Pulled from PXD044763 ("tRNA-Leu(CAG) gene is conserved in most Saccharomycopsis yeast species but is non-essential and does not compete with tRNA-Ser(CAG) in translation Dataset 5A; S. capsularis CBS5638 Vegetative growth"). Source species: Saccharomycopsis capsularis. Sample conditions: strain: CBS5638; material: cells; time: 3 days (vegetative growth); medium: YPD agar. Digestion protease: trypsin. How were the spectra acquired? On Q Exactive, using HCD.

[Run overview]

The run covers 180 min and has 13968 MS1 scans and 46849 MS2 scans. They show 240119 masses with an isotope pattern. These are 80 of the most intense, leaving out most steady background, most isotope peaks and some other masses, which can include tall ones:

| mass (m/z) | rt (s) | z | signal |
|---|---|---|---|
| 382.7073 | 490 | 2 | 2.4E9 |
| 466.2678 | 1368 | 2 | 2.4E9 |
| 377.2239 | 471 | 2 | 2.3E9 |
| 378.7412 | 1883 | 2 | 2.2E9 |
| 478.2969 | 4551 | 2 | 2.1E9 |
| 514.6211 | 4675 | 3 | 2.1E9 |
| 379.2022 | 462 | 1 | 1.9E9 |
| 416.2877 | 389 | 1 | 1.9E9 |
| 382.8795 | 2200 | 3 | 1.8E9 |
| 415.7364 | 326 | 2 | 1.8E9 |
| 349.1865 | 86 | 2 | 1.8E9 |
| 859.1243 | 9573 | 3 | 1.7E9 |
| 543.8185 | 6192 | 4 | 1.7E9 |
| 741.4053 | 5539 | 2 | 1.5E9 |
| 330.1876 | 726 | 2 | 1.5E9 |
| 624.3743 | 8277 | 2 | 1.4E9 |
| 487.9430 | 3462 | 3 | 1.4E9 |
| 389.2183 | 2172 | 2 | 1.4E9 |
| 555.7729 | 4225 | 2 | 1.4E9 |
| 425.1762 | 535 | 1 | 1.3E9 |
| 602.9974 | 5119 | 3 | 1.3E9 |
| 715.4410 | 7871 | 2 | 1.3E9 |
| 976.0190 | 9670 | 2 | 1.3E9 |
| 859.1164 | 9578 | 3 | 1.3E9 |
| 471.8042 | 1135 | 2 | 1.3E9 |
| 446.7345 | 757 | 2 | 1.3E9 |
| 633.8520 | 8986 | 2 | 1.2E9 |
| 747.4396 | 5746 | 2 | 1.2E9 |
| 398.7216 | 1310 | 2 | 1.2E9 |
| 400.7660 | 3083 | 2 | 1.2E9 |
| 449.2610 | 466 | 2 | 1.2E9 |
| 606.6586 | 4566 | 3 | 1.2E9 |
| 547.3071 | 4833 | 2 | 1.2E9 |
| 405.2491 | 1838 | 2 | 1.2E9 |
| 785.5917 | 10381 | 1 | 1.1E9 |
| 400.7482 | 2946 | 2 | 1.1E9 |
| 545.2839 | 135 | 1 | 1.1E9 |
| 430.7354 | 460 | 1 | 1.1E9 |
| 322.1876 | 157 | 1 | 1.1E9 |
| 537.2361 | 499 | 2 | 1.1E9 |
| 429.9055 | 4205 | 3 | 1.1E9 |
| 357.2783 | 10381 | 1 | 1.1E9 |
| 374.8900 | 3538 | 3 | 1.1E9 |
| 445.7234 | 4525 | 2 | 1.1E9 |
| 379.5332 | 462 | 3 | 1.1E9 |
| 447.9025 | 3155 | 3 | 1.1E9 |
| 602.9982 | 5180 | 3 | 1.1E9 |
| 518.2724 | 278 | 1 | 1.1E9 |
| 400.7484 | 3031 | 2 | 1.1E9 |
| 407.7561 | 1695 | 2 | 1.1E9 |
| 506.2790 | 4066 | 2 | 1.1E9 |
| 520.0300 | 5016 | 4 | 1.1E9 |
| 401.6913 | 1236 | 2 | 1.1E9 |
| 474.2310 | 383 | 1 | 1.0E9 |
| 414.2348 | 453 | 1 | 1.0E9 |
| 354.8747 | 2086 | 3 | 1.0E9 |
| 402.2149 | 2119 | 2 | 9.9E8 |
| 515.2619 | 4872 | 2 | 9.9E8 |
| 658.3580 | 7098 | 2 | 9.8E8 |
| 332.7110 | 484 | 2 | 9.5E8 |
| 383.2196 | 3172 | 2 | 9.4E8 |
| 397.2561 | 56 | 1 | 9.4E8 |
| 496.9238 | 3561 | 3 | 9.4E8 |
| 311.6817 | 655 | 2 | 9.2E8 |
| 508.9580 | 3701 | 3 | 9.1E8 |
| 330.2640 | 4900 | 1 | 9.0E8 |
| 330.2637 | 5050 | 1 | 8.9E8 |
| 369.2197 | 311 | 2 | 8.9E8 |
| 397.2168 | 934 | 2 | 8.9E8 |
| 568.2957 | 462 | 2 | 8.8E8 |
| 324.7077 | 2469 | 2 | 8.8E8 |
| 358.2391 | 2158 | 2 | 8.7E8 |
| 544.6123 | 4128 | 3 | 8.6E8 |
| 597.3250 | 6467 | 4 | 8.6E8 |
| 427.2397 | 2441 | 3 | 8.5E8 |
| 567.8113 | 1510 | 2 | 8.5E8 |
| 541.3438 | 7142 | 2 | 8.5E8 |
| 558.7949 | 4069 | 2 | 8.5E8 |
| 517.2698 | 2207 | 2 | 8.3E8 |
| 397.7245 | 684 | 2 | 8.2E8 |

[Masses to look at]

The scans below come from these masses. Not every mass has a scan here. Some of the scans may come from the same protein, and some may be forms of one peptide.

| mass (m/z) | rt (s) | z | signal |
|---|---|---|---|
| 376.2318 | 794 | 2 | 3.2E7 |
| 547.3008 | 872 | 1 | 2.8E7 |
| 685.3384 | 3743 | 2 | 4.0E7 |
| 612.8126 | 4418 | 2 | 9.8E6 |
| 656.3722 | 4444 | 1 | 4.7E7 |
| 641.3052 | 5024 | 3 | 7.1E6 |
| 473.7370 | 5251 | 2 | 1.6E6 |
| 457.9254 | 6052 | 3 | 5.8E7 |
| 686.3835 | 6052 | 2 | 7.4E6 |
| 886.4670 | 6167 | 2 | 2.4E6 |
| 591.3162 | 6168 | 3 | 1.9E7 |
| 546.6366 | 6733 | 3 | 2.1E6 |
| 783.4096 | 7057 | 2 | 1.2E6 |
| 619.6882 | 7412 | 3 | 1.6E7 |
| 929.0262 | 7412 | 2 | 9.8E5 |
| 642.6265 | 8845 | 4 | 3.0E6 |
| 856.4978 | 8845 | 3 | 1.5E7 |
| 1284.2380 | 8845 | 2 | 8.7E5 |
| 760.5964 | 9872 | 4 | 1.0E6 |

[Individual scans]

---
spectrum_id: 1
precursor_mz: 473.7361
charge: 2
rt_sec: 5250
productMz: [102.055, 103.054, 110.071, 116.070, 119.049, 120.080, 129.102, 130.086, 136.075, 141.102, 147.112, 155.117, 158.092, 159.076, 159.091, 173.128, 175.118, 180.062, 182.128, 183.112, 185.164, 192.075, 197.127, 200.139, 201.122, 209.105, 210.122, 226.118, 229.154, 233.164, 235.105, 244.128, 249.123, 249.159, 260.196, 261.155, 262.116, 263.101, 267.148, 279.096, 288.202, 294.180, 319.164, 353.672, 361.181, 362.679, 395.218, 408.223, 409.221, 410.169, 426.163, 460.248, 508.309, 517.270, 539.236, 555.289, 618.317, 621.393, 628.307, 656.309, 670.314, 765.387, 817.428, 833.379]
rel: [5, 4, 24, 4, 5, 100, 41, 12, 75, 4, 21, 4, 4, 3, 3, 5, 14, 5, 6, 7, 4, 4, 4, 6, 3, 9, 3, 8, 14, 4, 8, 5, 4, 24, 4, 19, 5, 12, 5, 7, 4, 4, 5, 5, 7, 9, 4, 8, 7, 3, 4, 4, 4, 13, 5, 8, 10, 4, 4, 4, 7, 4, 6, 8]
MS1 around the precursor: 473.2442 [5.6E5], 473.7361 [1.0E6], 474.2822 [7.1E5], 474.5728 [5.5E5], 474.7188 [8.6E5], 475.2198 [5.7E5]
Identified fragments:
- y(1) +K, 147.112
- y(2) +N, 261.155
- y(3) +F, 408.223
- y(4) +F, 555.289
- y(5) +D, 670.314
- y(6) +Y, 833.379
- y(1)-H2O, 129.102
- y(1)-NH3, 130.086
- y(2)-NH3, 244.128
- a(2), 249.159
- DF-CO internal, 235.105
- FN internal, 262.116
- DF internal, 263.101
- YD internal, 279.096
- DFF internal, 410.169
- YDF internal, 426.163
- immonium F, 120.080
- immonium Y, 136.075
Proposed sequence: IYDFFNK - high
From: SNARE-binding exocyst subunit (DASC09_015120, A0AAV5QHX0, Saccharomycopsis crataegensis)

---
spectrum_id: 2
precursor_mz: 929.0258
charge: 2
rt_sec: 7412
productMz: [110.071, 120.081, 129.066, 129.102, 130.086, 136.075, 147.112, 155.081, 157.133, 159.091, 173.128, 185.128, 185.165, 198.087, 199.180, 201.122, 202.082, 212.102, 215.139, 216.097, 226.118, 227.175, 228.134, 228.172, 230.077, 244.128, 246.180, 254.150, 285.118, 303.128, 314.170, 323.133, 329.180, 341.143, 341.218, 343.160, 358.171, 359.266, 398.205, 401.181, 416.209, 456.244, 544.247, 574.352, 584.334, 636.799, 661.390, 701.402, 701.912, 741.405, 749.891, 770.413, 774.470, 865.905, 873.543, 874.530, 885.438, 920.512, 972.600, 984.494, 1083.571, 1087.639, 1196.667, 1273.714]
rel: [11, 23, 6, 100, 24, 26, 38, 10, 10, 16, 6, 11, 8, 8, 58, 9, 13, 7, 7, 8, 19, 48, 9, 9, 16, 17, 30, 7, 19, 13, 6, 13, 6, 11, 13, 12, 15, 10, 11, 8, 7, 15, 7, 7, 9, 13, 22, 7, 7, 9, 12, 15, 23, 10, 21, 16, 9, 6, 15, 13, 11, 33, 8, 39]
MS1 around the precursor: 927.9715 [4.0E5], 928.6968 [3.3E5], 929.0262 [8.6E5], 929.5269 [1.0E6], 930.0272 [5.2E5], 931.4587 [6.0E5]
Identified fragments:
- y(1) +K, 147.112
- y(2) +V, 246.180
- y(3) +L, 359.266
- y(5) +NT, 574.352
- y(6) +S, 661.390
- y(7) +L, 774.470
- y(8) +V, 873.543
- y(9) +V, 972.600
- y(10) +D, 1087.639
- y(11) +W, 1273.714
- y(12)²⁺ +K, 701.402
- b(2) +LL, 227.175
- b(3) +N, 341.218
- b(4) +D, 456.244
- b(5) +K, 584.334
- b(6) +W, 770.413
- b(7) +D, 885.438
- b(9) +VV, 1083.571
- b(10) +L, 1196.667
- b(13)²⁺ +SNT, 749.891
- y(1)-H2O, 129.102
- y(1)-NH3, 130.086
- y(2)-H2O, 228.172
- a(2), 199.180
- parent-NH3²⁺, 920.512
- LS-CO internal, 173.128
- NT-H2O internal, 198.087
- LS internal, 201.122
- SN internal, 202.082
- TL internal, 215.139
- NT internal, 216.097
- LN internal, 228.134
- ND internal, 230.077
- DK internal, 244.128
- SNT-H2O internal, 285.118
- SNT internal, 303.128
- DVV internal, 314.170
- NTL internal, 329.180
- LND internal, 343.160
- NDK internal, 358.171
- WDV internal, 401.181
- NDKW internal, 544.247
- immonium W, 159.091
Proposed sequence: LLNDKWDVVLSNTLVK - high
From: MICOS complex subunit MIC10 (DASC09_060180, A0AAV5QVD3, Saccharomycopsis crataegensis)

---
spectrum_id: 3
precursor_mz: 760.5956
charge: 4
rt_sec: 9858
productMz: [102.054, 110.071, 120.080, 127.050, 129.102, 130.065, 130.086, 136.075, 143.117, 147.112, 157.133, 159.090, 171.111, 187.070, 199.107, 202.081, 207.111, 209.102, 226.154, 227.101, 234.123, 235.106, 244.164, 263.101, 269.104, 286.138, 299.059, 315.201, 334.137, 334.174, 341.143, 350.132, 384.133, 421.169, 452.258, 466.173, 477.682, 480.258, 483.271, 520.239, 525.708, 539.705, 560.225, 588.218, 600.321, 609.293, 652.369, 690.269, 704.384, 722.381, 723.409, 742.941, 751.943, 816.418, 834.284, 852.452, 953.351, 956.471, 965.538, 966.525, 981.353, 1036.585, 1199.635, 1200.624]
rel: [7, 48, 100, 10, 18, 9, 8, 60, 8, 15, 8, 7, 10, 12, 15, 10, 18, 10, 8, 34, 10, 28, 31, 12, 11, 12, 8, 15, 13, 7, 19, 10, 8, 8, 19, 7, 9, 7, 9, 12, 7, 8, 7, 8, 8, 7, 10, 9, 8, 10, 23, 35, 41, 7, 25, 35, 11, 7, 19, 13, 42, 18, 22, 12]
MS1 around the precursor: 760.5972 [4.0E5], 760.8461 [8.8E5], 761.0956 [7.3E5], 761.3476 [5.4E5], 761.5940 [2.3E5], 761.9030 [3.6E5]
Identified fragments:
- y(1) +K, 147.112
- y(2) +P, 244.164
- y(3) +A, 315.201
- y(4) +H, 452.258
- y(6) +TV, 652.369
- y(7) +A, 723.409
- y(8) +E, 852.452
- y(9) +I, 965.538
- y(9)²⁺, 483.271
- y(11) +YA, 1199.635
- y(11)²⁺, 600.321
- y(15)²⁺, 816.418
- b(5), 588.218
- b(7) +MD, 834.284
- b(8) +F, 981.353
- b(9)²⁺ +P, 539.705
- y(1)-H2O, 129.102
- y(1)-NH3, 130.086
- y(2)-H2O, 226.154
- a(5), 560.225
- AV-CO internal, 143.117
- AV internal, 171.111
- DA internal, 187.070
- PE-CO internal, 199.107
- NS internal, 202.081
- SF-CO internal, 207.111
- HA internal, 209.102
- PE internal, 227.101
- SF internal, 235.106
- DF internal, 263.101
- MH internal, 269.104
- DAV internal, 286.138
- FDA internal, 334.137
- AVY internal, 334.174
- PEN internal, 341.143
- SFD internal, 350.132
- HMD internal, 384.133
- SFDA internal, 421.169
- PENSFD internal, 690.269
- immonium E, 102.054
- immonium H, 110.071
- immonium F, 120.080
- immonium Y, 136.075
Proposed sequence: GDFMHMDFPENSFDAVYAIEATVHAPK - high
From: Sterol 24-C-methyltransferase (DASC09_052710, A0AAV5QTA8, Saccharomycopsis crataegensis)

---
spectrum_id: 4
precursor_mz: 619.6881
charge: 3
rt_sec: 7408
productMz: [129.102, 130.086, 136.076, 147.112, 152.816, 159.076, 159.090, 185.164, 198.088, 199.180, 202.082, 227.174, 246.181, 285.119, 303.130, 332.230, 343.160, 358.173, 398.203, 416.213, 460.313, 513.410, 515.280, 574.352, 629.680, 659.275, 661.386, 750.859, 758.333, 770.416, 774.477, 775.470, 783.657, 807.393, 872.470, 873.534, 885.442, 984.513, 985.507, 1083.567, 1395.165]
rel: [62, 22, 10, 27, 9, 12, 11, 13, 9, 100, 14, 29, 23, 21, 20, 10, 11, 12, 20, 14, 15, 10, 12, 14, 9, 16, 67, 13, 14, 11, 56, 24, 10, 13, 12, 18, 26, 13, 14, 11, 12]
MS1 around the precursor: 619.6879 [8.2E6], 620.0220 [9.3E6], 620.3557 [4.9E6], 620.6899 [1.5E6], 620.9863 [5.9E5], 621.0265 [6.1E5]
Same neutral mass as scan 2, in a different charge state and at about the same time. Shared peaks include scan 2's b(7), b(9), y(1), y(2), y(5), y(6), y(7) and y(8).
Identified fragments:
- y(1) +K, 147.112
- y(2) +V, 246.181
- y(4) +TL, 460.313
- y(5) +N, 574.352
- y(6) +S, 661.386
- y(7) +L, 774.477
- y(8) +V, 873.534
- y(15)²⁺, 872.470
- b(2) +LL, 227.174
- b(6), 770.416
- b(7) +D, 885.442
- b(8) +V, 984.513
- b(9) +V, 1083.567
- y(1)-H2O, 129.102
- y(1)-NH3, 130.086
- a(2), 199.180
- SN internal, 202.082
- SNT-H2O internal, 285.119
- SNT internal, 303.130
- LND internal, 343.160
- NDK internal, 358.173
- LSNT internal, 416.213
- immonium W, 159.090
Proposed sequence: LLNDKWDVVLSNTLVK - high
From: MICOS complex subunit MIC10 (DASC09_060180, A0AAV5QVD3, Saccharomycopsis crataegensis)

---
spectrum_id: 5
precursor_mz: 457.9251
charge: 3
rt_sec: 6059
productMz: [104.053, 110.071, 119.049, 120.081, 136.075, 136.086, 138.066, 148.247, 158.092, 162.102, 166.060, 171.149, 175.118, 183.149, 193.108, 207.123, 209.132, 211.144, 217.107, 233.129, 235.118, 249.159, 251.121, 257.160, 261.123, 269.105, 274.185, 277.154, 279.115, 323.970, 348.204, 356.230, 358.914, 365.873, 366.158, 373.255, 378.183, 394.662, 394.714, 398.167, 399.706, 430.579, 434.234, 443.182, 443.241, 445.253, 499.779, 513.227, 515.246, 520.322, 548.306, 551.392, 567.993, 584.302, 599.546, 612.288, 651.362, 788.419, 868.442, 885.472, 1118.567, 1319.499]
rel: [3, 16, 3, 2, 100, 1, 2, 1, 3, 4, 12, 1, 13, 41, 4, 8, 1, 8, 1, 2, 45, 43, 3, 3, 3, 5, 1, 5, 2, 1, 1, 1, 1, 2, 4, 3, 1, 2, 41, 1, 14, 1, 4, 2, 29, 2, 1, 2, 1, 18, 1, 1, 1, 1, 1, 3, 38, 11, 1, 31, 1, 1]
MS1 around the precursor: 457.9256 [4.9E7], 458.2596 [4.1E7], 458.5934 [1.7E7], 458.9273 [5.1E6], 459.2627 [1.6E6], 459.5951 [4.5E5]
Identified fragments:
- y(1) +R, 175.118
- y(2) +V, 274.185
- y(3) +V, 373.255
- y(4) +F, 520.322
- y(5) +M, 651.362
- y(6) +H, 788.419
- y(6)²⁺, 394.714
- y(7) +P, 885.472
- y(7)²⁺, 443.241
- y(8)²⁺ +L, 499.779
- y(9)²⁺ +P, 548.306
- y(9)³⁺, 365.873
- b(2) +IY, 277.154
- y(1)-NH3, 158.092
- y(2)-NH3, 257.160
- y(3)-NH3, 356.230
- y(7)-NH3, 868.442
- a(2), 249.159
- PL-CO internal, 183.149
- PH-CO internal, 207.123
- PL internal, 211.144
- YP-CO internal, 233.129
- PH internal, 235.118
- MF-CO internal, 251.121
- YP internal, 261.123
- HM internal, 269.105
- MF internal, 279.115
- LPH internal, 348.204
- PHM internal, 366.158
- MFV internal, 378.183
- PLPH internal, 445.253
- PHMF internal, 513.227
- immonium M, 104.053
- immonium H, 110.071
- immonium F, 120.081
- immonium Y, 136.075
Proposed sequence: IYPLPHMFVVR - high
From: Succinate dehydrogenase [ubiquinone] iron-sulfur subunit, mitochondrial (DASC09_049150, A0AAV5QSM2, Saccharomycopsis crataegensis)

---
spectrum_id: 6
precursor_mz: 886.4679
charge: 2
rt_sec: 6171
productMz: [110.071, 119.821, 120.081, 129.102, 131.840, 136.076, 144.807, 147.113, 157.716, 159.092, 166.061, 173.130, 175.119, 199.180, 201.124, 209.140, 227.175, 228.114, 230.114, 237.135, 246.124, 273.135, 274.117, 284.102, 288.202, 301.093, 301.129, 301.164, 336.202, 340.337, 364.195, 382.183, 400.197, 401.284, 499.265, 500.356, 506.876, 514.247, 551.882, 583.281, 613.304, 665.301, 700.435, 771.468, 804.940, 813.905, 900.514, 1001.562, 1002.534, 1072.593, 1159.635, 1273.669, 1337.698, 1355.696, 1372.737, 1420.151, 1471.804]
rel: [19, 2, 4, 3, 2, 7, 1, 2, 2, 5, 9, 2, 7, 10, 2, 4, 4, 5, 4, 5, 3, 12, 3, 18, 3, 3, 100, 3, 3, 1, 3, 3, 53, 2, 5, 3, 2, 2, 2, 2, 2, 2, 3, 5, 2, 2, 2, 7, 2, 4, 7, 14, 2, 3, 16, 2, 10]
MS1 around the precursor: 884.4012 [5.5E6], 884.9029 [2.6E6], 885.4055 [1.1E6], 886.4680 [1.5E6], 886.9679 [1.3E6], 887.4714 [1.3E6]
Identified fragments:
- y(1) +R, 175.119
- y(2) +L, 288.202
- y(3) +L, 401.284
- y(4) +V, 500.356
- y(6) +AE, 700.435
- y(7) +A, 771.468
- y(8) +E, 900.514
- y(9) +T, 1001.562
- y(10) +A, 1072.593
- y(11) +S, 1159.635
- y(12) +N, 1273.669
- y(13) +V, 1372.737
- y(14) +V, 1471.804
- y(15)²⁺ +H, 804.940
- b(2) +YH, 301.129
- b(3) +V, 400.197
- b(4) +V, 499.265
- b(5) +N, 613.304
- y(13)-NH3, 1355.696
- b(3)-H2O, 382.183
- a(2), 273.135
- LL-CO internal, 199.180
- HV-CO internal, 209.140
- LL internal, 227.175
- HV internal, 237.135
- HVV internal, 336.202
- immonium H, 110.071
- immonium Y, 136.076
Proposed sequence: YHVVNSATEAAEVLLR - high
From: CCT-beta (DASC09_006810, A0AAV5QFC1, Saccharomycopsis crataegensis)

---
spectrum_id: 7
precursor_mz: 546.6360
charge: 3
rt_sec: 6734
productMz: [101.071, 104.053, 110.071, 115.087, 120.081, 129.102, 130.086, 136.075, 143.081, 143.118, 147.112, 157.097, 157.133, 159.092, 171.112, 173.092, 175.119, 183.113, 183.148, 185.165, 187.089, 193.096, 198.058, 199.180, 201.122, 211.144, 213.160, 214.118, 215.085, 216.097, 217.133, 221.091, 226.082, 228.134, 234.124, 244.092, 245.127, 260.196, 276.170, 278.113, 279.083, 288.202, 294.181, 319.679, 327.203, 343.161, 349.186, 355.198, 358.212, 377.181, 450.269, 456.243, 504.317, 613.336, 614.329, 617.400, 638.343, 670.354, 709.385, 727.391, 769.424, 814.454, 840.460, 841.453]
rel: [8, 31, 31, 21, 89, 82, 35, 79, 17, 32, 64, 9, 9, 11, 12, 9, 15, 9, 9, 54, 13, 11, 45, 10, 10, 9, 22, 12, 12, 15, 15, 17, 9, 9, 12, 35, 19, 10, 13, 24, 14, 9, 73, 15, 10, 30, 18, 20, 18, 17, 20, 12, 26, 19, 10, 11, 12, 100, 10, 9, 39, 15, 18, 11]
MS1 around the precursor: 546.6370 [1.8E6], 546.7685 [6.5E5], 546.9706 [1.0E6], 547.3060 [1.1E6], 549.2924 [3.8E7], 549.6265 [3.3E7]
Identified fragments:
- y(1) +K, 147.112
- y(2) +F, 294.181
- y(4) +GV, 450.269
- y(5) +Y, 613.336
- y(6) +G, 670.354
- y(7) +V, 769.424
- y(8) +A, 840.460
- b(2) +IV, 213.160
- b(3) +N, 327.203
- b(4) +E, 456.243
- b(7) +VTA, 727.391
- y(1)-H2O, 129.102
- y(1)-NH3, 130.086
- y(2)-H2O, 276.170
- b(6)-H2O, 638.343
- b(7)-H2O, 709.385
- a(2), 185.165
- AA-CO internal, 115.087
- AA internal, 143.081
- AV-CO internal, 143.118
- VG internal, 157.097
- AV internal, 171.112
- TA internal, 173.092
- VT-H2O internal, 183.113
- GY-CO internal, 193.096
- VT internal, 201.122
- VN internal, 214.118
- NE-CO internal, 216.097
- GY internal, 221.091
- NE-H2O internal, 226.082
- AVG internal, 228.134
- NE internal, 244.092
- GYG internal, 278.113
- VNE internal, 343.161
- VGYG internal, 377.181
- immonium F, 120.081
- immonium Y, 136.075
Proposed sequence: IVNEVTAAAVGYGVFK - high
From: Adenyl-nucleotide exchange factor (DASC09_043090, A0AAV5QQF8, Saccharomycopsis crataegensis)

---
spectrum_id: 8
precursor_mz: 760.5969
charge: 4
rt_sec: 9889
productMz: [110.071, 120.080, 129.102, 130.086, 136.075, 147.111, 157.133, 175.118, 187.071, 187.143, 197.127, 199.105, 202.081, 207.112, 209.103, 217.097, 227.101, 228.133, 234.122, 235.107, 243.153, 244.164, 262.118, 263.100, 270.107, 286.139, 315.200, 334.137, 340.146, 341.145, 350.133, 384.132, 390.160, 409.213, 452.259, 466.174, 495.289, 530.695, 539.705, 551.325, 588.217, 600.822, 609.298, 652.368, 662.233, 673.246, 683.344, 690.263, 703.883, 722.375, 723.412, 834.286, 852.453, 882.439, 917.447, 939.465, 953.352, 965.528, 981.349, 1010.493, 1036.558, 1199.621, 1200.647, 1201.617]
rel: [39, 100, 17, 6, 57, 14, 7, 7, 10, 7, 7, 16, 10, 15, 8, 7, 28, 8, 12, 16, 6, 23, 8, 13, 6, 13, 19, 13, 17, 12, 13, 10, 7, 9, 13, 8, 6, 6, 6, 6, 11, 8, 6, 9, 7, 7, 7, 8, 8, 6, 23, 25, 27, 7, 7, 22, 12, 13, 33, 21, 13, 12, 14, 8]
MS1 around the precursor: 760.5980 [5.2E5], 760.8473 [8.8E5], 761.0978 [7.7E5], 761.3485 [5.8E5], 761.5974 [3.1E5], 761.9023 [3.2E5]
Same precursor as scan 3. Recurring here: scan 3's y(2), y(3), y(4), y(6), y(7), y(8), y(9) and y(11).
Identified fragments:
- y(1) +K, 147.111
- y(2) +P, 244.164
- y(3) +A, 315.200
- y(4) +H, 452.259
- y(5) +V, 551.325
- y(6) +T, 652.368
- y(7) +A, 723.412
- y(8) +E, 852.453
- y(9) +I, 965.528
- y(10) +A, 1036.558
- y(11) +Y, 1199.621
- b(5), 588.217
- b(7) +MD, 834.286
- b(8) +F, 981.349
- b(9)²⁺ +P, 539.705
- y(1)-H2O, 129.102
- y(1)-NH3, 130.086
- b(9)-H2O²⁺, 530.695
- a(8), 953.352
- DA internal, 187.071
- PE-CO internal, 199.105
- NS internal, 202.081
- SF-CO internal, 207.112
- HA internal, 209.103
- PE internal, 227.101
- SF internal, 235.107
- DF internal, 263.100
- DAV internal, 286.139
- FDA internal, 334.137
- PEN internal, 341.145
- SFD internal, 350.133
- HMD internal, 384.132
- ATVH internal, 409.213
- PENSFD internal, 690.263
- immonium H, 110.071
- immonium F, 120.080
- immonium Y, 136.075
Proposed sequence: GDFMHMDFPENSFDAVYAIEATVHAPK - high
From: Sterol 24-C-methyltransferase (DASC09_052710, A0AAV5QTA8, Saccharomycopsis crataegensis)

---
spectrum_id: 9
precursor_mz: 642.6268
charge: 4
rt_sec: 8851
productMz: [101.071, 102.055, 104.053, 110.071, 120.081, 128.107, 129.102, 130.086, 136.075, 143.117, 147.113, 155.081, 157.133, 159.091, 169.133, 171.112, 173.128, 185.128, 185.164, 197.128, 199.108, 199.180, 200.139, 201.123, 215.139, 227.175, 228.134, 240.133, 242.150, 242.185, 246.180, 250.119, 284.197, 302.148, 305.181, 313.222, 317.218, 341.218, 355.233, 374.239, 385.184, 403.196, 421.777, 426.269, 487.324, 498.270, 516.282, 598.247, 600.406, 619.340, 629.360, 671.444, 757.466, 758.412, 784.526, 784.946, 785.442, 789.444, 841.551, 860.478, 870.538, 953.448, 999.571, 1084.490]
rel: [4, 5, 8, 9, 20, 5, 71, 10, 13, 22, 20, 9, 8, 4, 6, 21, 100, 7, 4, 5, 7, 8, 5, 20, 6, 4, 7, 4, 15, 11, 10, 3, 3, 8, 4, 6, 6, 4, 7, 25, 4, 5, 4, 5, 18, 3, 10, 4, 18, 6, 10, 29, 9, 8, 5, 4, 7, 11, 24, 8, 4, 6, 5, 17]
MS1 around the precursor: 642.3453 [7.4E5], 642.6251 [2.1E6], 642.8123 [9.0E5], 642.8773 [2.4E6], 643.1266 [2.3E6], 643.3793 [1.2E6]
Identified fragments:
- y(1) +K, 147.113
- y(2) +V, 246.180
- y(3) +A, 317.218
- y(4) +G, 374.239
- y(5) +L, 487.324
- y(6) +L, 600.406
- y(7) +A, 671.444
- y(8) +L, 784.526
- y(9) +G, 841.551
- y(17)²⁺, 784.946
- b(2) +IK, 242.185
- b(7), 757.466
- b(8) +I, 870.538
- b(9) +E, 999.571
- y(1)-H2O, 129.102
- y(1)-NH3, 130.086
- GIG internal, 228.134
- GLA internal, 242.150
- IGL internal, 284.197
- PGF internal, 302.148
- GIGL internal, 341.218
- IGLA internal, 355.233
- PGFT internal, 403.196
- PGFTL internal, 516.282
- PGFTLI internal, 629.360
- immonium E, 102.055
- immonium F, 120.081
Proposed sequence: IKPGFTLIEPTSGNTGIGLALLGAVK - high
From: Cystathionine beta-synthase (DASC09_020820, A0AAV5QJG8, Saccharomycopsis crataegensis)

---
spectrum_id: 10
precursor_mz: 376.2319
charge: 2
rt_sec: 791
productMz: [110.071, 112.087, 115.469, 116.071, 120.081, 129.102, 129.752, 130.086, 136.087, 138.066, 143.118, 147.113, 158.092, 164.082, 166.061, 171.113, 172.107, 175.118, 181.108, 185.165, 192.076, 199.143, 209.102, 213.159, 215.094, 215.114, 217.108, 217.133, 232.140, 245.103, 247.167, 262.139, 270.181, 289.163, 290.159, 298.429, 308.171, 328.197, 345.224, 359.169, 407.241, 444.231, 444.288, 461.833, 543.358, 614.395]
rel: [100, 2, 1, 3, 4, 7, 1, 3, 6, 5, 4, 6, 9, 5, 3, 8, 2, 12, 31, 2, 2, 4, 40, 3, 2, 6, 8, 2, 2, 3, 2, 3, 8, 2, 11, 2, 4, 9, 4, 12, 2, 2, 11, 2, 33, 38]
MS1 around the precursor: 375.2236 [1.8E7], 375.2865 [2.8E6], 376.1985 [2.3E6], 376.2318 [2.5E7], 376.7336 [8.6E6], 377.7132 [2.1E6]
Identified fragments:
- y(1) +R, 175.118
- y(2) +G, 232.140
- y(3) +L, 345.224
- y(4) +V, 444.288
- y(5) +V, 543.358
- y(6) +A, 614.395
- b(2) +HA, 209.102
- b(3) +V, 308.171
- b(4) +V, 407.241
- y(1)-NH3, 158.092
- y(2)-NH3, 215.114
- y(3)-NH3, 328.197
- b(3)-H2O, 290.159
- a(2), 181.108
- AV-CO internal, 143.118
- AV internal, 171.113
- VL-CO internal, 185.165
- VV internal, 199.143
- VL internal, 213.159
- AVV internal, 270.181
- immonium H, 110.071
- immonium R-NH3, 112.087
Proposed sequence: HAVVLGR - high
From: Methenyltetrahydrofolate cyclohydrolase (DASC09_014710, A0AAV5QHI4, Saccharomycopsis crataegensis)

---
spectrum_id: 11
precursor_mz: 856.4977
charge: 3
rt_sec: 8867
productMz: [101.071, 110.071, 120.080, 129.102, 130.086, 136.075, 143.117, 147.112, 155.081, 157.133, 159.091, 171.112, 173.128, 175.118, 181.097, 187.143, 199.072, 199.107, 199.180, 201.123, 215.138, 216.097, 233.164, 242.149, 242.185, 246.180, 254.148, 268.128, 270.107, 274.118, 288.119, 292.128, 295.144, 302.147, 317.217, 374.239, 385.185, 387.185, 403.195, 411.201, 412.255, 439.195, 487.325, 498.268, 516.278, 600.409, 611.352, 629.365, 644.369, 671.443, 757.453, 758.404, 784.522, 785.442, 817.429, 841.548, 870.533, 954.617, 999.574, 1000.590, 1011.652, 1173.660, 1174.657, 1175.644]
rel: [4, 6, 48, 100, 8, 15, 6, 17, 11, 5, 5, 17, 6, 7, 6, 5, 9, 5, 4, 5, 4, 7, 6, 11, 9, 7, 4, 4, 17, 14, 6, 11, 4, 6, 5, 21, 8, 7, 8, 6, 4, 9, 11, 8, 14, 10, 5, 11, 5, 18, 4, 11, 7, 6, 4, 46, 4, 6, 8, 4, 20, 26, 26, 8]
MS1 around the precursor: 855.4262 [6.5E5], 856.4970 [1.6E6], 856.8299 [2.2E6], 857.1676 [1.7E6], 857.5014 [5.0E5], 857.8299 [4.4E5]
The same neutral mass as scan 9, in a different charge state and at about the same time. The peaks in common include that scan's y(2), y(3), y(4), y(5), y(6), y(7), y(8) and y(9).
Identified fragments:
- y(1) +K, 147.112
- y(2) +V, 246.180
- y(3) +A, 317.217
- y(4) +G, 374.239
- y(5) +L, 487.325
- y(6) +L, 600.409
- y(7) +A, 671.443
- y(8) +L, 784.522
- y(9) +G, 841.548
- y(10) +I, 954.617
- y(11) +G, 1011.652
- b(2) +IK, 242.185
- b(6), 644.369
- b(7) +L, 757.453
- b(8) +I, 870.533
- b(9) +E, 999.574
- y(1)-H2O, 129.102
- y(1)-NH3, 130.086
- GLA internal, 242.149
- PGF internal, 302.147
- PGFT internal, 403.195
- PGFTL internal, 516.278
- PGFTLI internal, 629.365
- immonium F, 120.080
Proposed sequence: IKPGFTLIEPTSGNTGIGLALLGAVK - high
From: Cystathionine beta-synthase (DASC09_020820, A0AAV5QJG8, Saccharomycopsis crataegensis)

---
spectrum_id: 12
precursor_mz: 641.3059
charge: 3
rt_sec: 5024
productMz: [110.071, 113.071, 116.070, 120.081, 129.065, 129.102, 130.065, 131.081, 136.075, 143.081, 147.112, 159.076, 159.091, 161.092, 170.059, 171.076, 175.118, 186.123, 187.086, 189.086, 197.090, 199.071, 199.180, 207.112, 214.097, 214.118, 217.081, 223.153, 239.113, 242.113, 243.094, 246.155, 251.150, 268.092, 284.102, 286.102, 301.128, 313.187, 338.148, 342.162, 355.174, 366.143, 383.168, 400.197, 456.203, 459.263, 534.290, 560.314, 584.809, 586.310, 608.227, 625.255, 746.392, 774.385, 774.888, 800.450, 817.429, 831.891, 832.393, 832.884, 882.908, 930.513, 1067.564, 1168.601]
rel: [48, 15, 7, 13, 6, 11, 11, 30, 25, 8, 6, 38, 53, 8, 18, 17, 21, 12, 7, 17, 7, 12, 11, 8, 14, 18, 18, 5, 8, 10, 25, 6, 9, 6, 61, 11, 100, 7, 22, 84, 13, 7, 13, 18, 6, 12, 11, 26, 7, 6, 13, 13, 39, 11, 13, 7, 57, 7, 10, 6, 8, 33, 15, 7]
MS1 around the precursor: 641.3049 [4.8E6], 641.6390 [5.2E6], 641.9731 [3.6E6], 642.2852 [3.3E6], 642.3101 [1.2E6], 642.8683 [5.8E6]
Identified fragments:
- y(1) +R, 175.118
- y(2) +A, 246.155
- y(4) +NV, 459.263
- y(5) +T, 560.314
- y(6) +W, 746.392
- y(7) +A, 817.429
- y(8) +L, 930.513
- y(9) +H, 1067.564
- y(9)²⁺, 534.290
- y(10)²⁺ +T, 584.809
- y(13)²⁺ +SEY, 774.385
- y(14)²⁺ +D, 831.891
- b(2) +AS, 159.076
- b(3)-H2O, 242.113
- a(2), 131.081
- immonium H, 110.071
- immonium Y, 136.075
- immonium W, 159.091
- y(13)²⁺ M+1, 774.888
- y(14)²⁺ M+1, 832.393
Proposed sequence: ASTDSEYTHLAWTNVAR - high
From: thioredoxin-dependent peroxiredoxin (DASC09_050550, A0AAV5QU28, Saccharomycopsis crataegensis)

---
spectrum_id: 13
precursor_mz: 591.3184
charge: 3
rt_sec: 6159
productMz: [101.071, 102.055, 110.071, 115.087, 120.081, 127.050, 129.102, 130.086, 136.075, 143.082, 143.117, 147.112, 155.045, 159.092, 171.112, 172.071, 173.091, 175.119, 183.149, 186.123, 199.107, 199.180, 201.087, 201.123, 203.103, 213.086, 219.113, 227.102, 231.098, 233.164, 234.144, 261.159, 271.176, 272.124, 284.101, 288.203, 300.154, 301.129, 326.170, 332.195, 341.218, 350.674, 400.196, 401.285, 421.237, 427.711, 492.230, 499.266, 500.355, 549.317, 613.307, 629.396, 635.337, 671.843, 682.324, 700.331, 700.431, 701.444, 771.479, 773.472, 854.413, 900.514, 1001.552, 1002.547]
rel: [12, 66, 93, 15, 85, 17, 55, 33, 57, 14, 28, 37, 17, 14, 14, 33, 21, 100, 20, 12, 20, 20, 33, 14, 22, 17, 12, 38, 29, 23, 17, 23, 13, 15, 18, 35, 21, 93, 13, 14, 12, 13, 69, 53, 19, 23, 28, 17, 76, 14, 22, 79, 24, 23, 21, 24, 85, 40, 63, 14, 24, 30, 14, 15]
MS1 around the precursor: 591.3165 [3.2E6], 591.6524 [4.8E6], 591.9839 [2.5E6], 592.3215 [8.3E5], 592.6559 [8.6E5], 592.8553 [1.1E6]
The same neutral mass as scan 6, at another charge and at about the same time. Shared peaks include that scan's y(1), y(2), y(3), y(4), y(6), y(7), y(8) and y(9).
Identified fragments:
- y(1) +R, 175.119
- y(2) +L, 288.203
- y(3) +L, 401.285
- y(4) +V, 500.355
- y(5) +E, 629.396
- y(6) +A, 700.431
- y(7) +A, 771.479
- y(8) +E, 900.514
- y(9) +T, 1001.552
- b(2) +YH, 301.129
- b(3) +V, 400.196
- b(4) +V, 499.266
- b(5) +N, 613.307
- b(6)²⁺ +S, 350.674
- y(2)-NH3, 271.176
- b(6)-H2O, 682.324
- b(8)-H2O, 854.413
- b(8)-H2O²⁺, 427.711
- b(9)-H2O²⁺, 492.230
- AA-CO internal, 115.087
- AA internal, 143.082
- AT internal, 173.091
- EA internal, 201.087
- TE-CO internal, 203.103
- TE-H2O internal, 213.086
- TE internal, 231.098
- EAA internal, 272.124
- AEV internal, 300.154
- immonium E, 102.055
- immonium H, 110.071
- immonium Y, 136.075
- y(9) M+1, 1002.547
Proposed sequence: YHVVNSATEAAEVLLR - high
From: CCT-beta (DASC09_006810, A0AAV5QFC1, Saccharomycopsis crataegensis)

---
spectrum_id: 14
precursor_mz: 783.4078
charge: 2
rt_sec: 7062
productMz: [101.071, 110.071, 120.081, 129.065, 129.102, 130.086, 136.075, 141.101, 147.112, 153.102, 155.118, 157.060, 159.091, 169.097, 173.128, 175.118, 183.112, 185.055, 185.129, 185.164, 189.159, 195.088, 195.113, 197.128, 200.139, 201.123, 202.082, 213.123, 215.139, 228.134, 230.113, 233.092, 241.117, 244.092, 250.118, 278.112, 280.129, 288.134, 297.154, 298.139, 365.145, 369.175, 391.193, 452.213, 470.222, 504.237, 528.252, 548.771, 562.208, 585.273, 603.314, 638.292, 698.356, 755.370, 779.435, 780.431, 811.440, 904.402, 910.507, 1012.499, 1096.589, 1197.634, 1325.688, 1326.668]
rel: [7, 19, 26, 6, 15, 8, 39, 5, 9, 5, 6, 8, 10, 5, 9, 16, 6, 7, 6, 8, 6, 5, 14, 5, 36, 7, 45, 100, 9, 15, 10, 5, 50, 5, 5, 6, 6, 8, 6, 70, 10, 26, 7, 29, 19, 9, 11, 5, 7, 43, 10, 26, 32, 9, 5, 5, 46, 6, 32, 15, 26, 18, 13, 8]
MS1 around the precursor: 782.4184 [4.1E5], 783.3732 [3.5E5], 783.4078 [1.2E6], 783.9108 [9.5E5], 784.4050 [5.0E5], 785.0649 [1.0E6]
Identified fragments:
- y(1) +R, 175.118
- y(3) +SE, 391.193
- y(4) +H, 528.252
- y(5) +G, 585.273
- y(6) +L, 698.356
- y(7) +I, 811.440
- y(8) +V, 910.507
- y(9) +W, 1096.589
- y(10) +T, 1197.634
- y(12) +GA, 1325.688
- b(2) +[+26.0157]-DV, 241.117
- b(3) +G, 298.139
- b(4) +A, 369.175
- b(5) +T, 470.222
- b(7) +WV, 755.370
- b(3)-H2O, 280.129
- b(5)-H2O, 452.213
- b(6)-H2O, 638.292
- a(2), 213.123
- GA-CO internal, 101.071
- GA internal, 129.065
- GH internal, 195.088
- VGA internal, 228.134
- GAT internal, 230.113
- TW internal, 288.134
- immonium H, 110.071
- immonium W, 159.091
Proposed sequence: [+26.0157]-DVGATWVILGHSER - fairly high
From: Triosephosphate isomerase (DASC09_015520, A0AAV5QHG6, Saccharomycopsis crataegensis)

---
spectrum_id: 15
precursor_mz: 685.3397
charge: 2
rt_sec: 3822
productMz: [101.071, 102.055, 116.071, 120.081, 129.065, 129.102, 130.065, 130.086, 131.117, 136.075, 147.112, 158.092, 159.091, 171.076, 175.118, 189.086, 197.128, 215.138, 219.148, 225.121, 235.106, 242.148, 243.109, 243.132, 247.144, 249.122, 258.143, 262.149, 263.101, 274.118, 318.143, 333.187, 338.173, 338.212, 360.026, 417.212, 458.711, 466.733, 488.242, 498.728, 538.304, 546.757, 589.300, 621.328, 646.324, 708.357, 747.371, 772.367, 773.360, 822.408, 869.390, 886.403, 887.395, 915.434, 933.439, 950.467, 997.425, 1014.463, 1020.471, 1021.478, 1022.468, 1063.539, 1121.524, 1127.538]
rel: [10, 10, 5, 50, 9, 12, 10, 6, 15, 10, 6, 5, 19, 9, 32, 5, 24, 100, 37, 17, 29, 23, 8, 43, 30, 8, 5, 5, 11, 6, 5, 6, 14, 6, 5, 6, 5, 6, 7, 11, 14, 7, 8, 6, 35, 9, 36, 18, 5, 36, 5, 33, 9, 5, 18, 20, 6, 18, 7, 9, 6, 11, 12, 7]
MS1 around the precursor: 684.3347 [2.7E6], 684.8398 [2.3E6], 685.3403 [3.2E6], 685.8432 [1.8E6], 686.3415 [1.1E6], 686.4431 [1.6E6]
Identified fragments:
- y(1) +R, 175.118
- y(4) +SLY, 538.304
- y(6) +SM[+15.9949], 772.367
- y(7) +N, 886.403
- y(8) +Q, 1014.463
- y(9) +L, 1127.538
- b(2) +EI, 243.132
- y(1)-NH3, 158.092
- y(5)-CH4SO, 621.328
- y(7)-CH4SO, 822.408
- y(8)-CH4SO, 950.467
- y(8)-NH3, 997.425
- y(8)-H2O²⁺, 498.728
- b(2)-H2O, 225.121
- a(1), 102.055
- a(2), 215.138
- immonium Q, 101.071
- immonium Y, 136.075
Proposed sequence: EILQNSM[+15.9949]SLYR - high
From: Succinate dehydrogenase [ubiquinone] iron-sulfur subunit, mitochondrial (DASC09_049150, A0AAV5QSM2, Saccharomycopsis crataegensis)

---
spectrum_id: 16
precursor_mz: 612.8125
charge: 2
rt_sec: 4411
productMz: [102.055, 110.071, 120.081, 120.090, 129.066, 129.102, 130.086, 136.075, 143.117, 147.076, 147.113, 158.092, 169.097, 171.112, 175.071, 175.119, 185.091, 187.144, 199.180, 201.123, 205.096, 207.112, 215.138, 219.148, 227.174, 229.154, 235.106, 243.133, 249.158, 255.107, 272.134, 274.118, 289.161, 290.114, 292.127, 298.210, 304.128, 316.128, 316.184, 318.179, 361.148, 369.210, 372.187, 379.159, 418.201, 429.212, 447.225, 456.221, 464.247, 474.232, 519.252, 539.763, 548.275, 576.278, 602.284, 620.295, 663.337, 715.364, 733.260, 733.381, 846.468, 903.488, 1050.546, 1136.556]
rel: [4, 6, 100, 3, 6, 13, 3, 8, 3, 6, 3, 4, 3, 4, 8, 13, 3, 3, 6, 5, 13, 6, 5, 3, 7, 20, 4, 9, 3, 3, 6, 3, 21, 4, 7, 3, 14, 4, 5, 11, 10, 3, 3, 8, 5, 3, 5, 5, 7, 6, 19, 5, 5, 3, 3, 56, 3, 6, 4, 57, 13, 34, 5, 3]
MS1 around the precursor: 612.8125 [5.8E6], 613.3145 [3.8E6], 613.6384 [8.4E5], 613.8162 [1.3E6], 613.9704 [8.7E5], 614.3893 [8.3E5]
Identified fragments:
- y(1) +R, 175.119
- y(2) +N, 289.161
- y(3) +E, 418.201
- y(4) +T, 519.252
- y(5) +T, 620.295
- y(6) +L, 733.381
- y(7) +L, 846.468
- y(8) +G, 903.488
- y(9) +F, 1050.546
- b(2) +SS, 175.071
- b(4) +FG, 379.159
- y(1)-NH3, 158.092
- y(2)-NH3, 272.134
- y(5)-H2O, 602.284
- y(6)-H2O, 715.364
- b(3)-H2O, 304.128
- b(4)-H2O, 361.148
- b(5)-H2O, 474.232
- a(2), 147.076
- GL-CO internal, 143.117
- GL internal, 171.112
- LT-CO internal, 187.144
- LL-CO internal, 199.180
- FG internal, 205.096
- SF-CO internal, 207.112
- LT internal, 215.138
- LL internal, 227.174
- SF internal, 235.106
- SFG-H2O internal, 274.118
- SFG internal, 292.127
- LTT internal, 316.184
- FGL internal, 318.179
- immonium E, 102.055
- immonium F, 120.081
Proposed sequence: SSFGLLTTENR - high
From: Carnitine O-acetyltransferase (DASC09_018930, A0AAV5QIH0, Saccharomycopsis crataegensis)

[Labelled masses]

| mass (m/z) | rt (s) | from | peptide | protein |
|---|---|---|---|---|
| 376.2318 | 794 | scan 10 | HAVVLGR | Methenyltetrahydrofolate cyclohydrolase (A0AAV5QHI4) |
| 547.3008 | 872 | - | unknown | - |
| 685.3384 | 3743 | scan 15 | EILQNSM[+15.9949]SLYR | Succinate dehydrogenase [ubiquinone] iron-sulfur subunit, mitochondrial (A0AAV5QSM2) |
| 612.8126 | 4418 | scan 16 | SSFGLLTTENR | Carnitine O-acetyltransferase (A0AAV5QIH0) |
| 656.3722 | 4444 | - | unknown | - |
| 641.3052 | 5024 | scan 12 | ASTDSEYTHLAWTNVAR | thioredoxin-dependent peroxiredoxin (A0AAV5QU28) |
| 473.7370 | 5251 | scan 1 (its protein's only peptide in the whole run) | IYDFFNK | SNARE-binding exocyst subunit (A0AAV5QHX0) (rests on one peptide) |
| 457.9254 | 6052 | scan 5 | IYPLPHMFVVR | Succinate dehydrogenase [ubiquinone] iron-sulfur subunit, mitochondrial (A0AAV5QSM2) |
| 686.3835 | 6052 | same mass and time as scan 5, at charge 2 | IYPLPHMFVVR | Succinate dehydrogenase [ubiquinone] iron-sulfur subunit, mitochondrial (A0AAV5QSM2) |
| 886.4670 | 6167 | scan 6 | YHVVNSATEAAEVLLR | CCT-beta (A0AAV5QFC1) |
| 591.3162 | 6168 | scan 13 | YHVVNSATEAAEVLLR | CCT-beta (A0AAV5QFC1) |
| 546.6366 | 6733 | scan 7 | IVNEVTAAAVGYGVFK | Adenyl-nucleotide exchange factor (A0AAV5QQF8) |
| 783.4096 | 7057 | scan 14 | [+26.0157]-DVGATWVILGHSER | Triosephosphate isomerase (A0AAV5QHG6) |
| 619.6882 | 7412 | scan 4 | LLNDKWDVVLSNTLVK | MICOS complex subunit MIC10 (A0AAV5QVD3) |
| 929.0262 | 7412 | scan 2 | LLNDKWDVVLSNTLVK | MICOS complex subunit MIC10 (A0AAV5QVD3) |
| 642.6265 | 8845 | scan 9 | IKPGFTLIEPTSGNTGIGLALLGAVK | Cystathionine beta-synthase (A0AAV5QJG8) |
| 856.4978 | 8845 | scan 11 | IKPGFTLIEPTSGNTGIGLALLGAVK | Cystathionine beta-synthase (A0AAV5QJG8) |
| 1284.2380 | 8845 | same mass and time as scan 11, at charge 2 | IKPGFTLIEPTSGNTGIGLALLGAVK | Cystathionine beta-synthase (A0AAV5QJG8) |
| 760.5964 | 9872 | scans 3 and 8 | GDFMHMDFPENSFDAVYAIEATVHAPK | Sterol 24-C-methyltransferase (A0AAV5QTA8) |

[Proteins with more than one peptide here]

- Scans 5 and 15: 2 peptides of Succinate dehydrogenase [ubiquinone] iron-sulfur subunit, mitochondrial (DASC09_049150, A0AAV5QSM2, Saccharomycopsis crataegensis). These scans cover residues 115-125 and 220-230 of its 261 residues.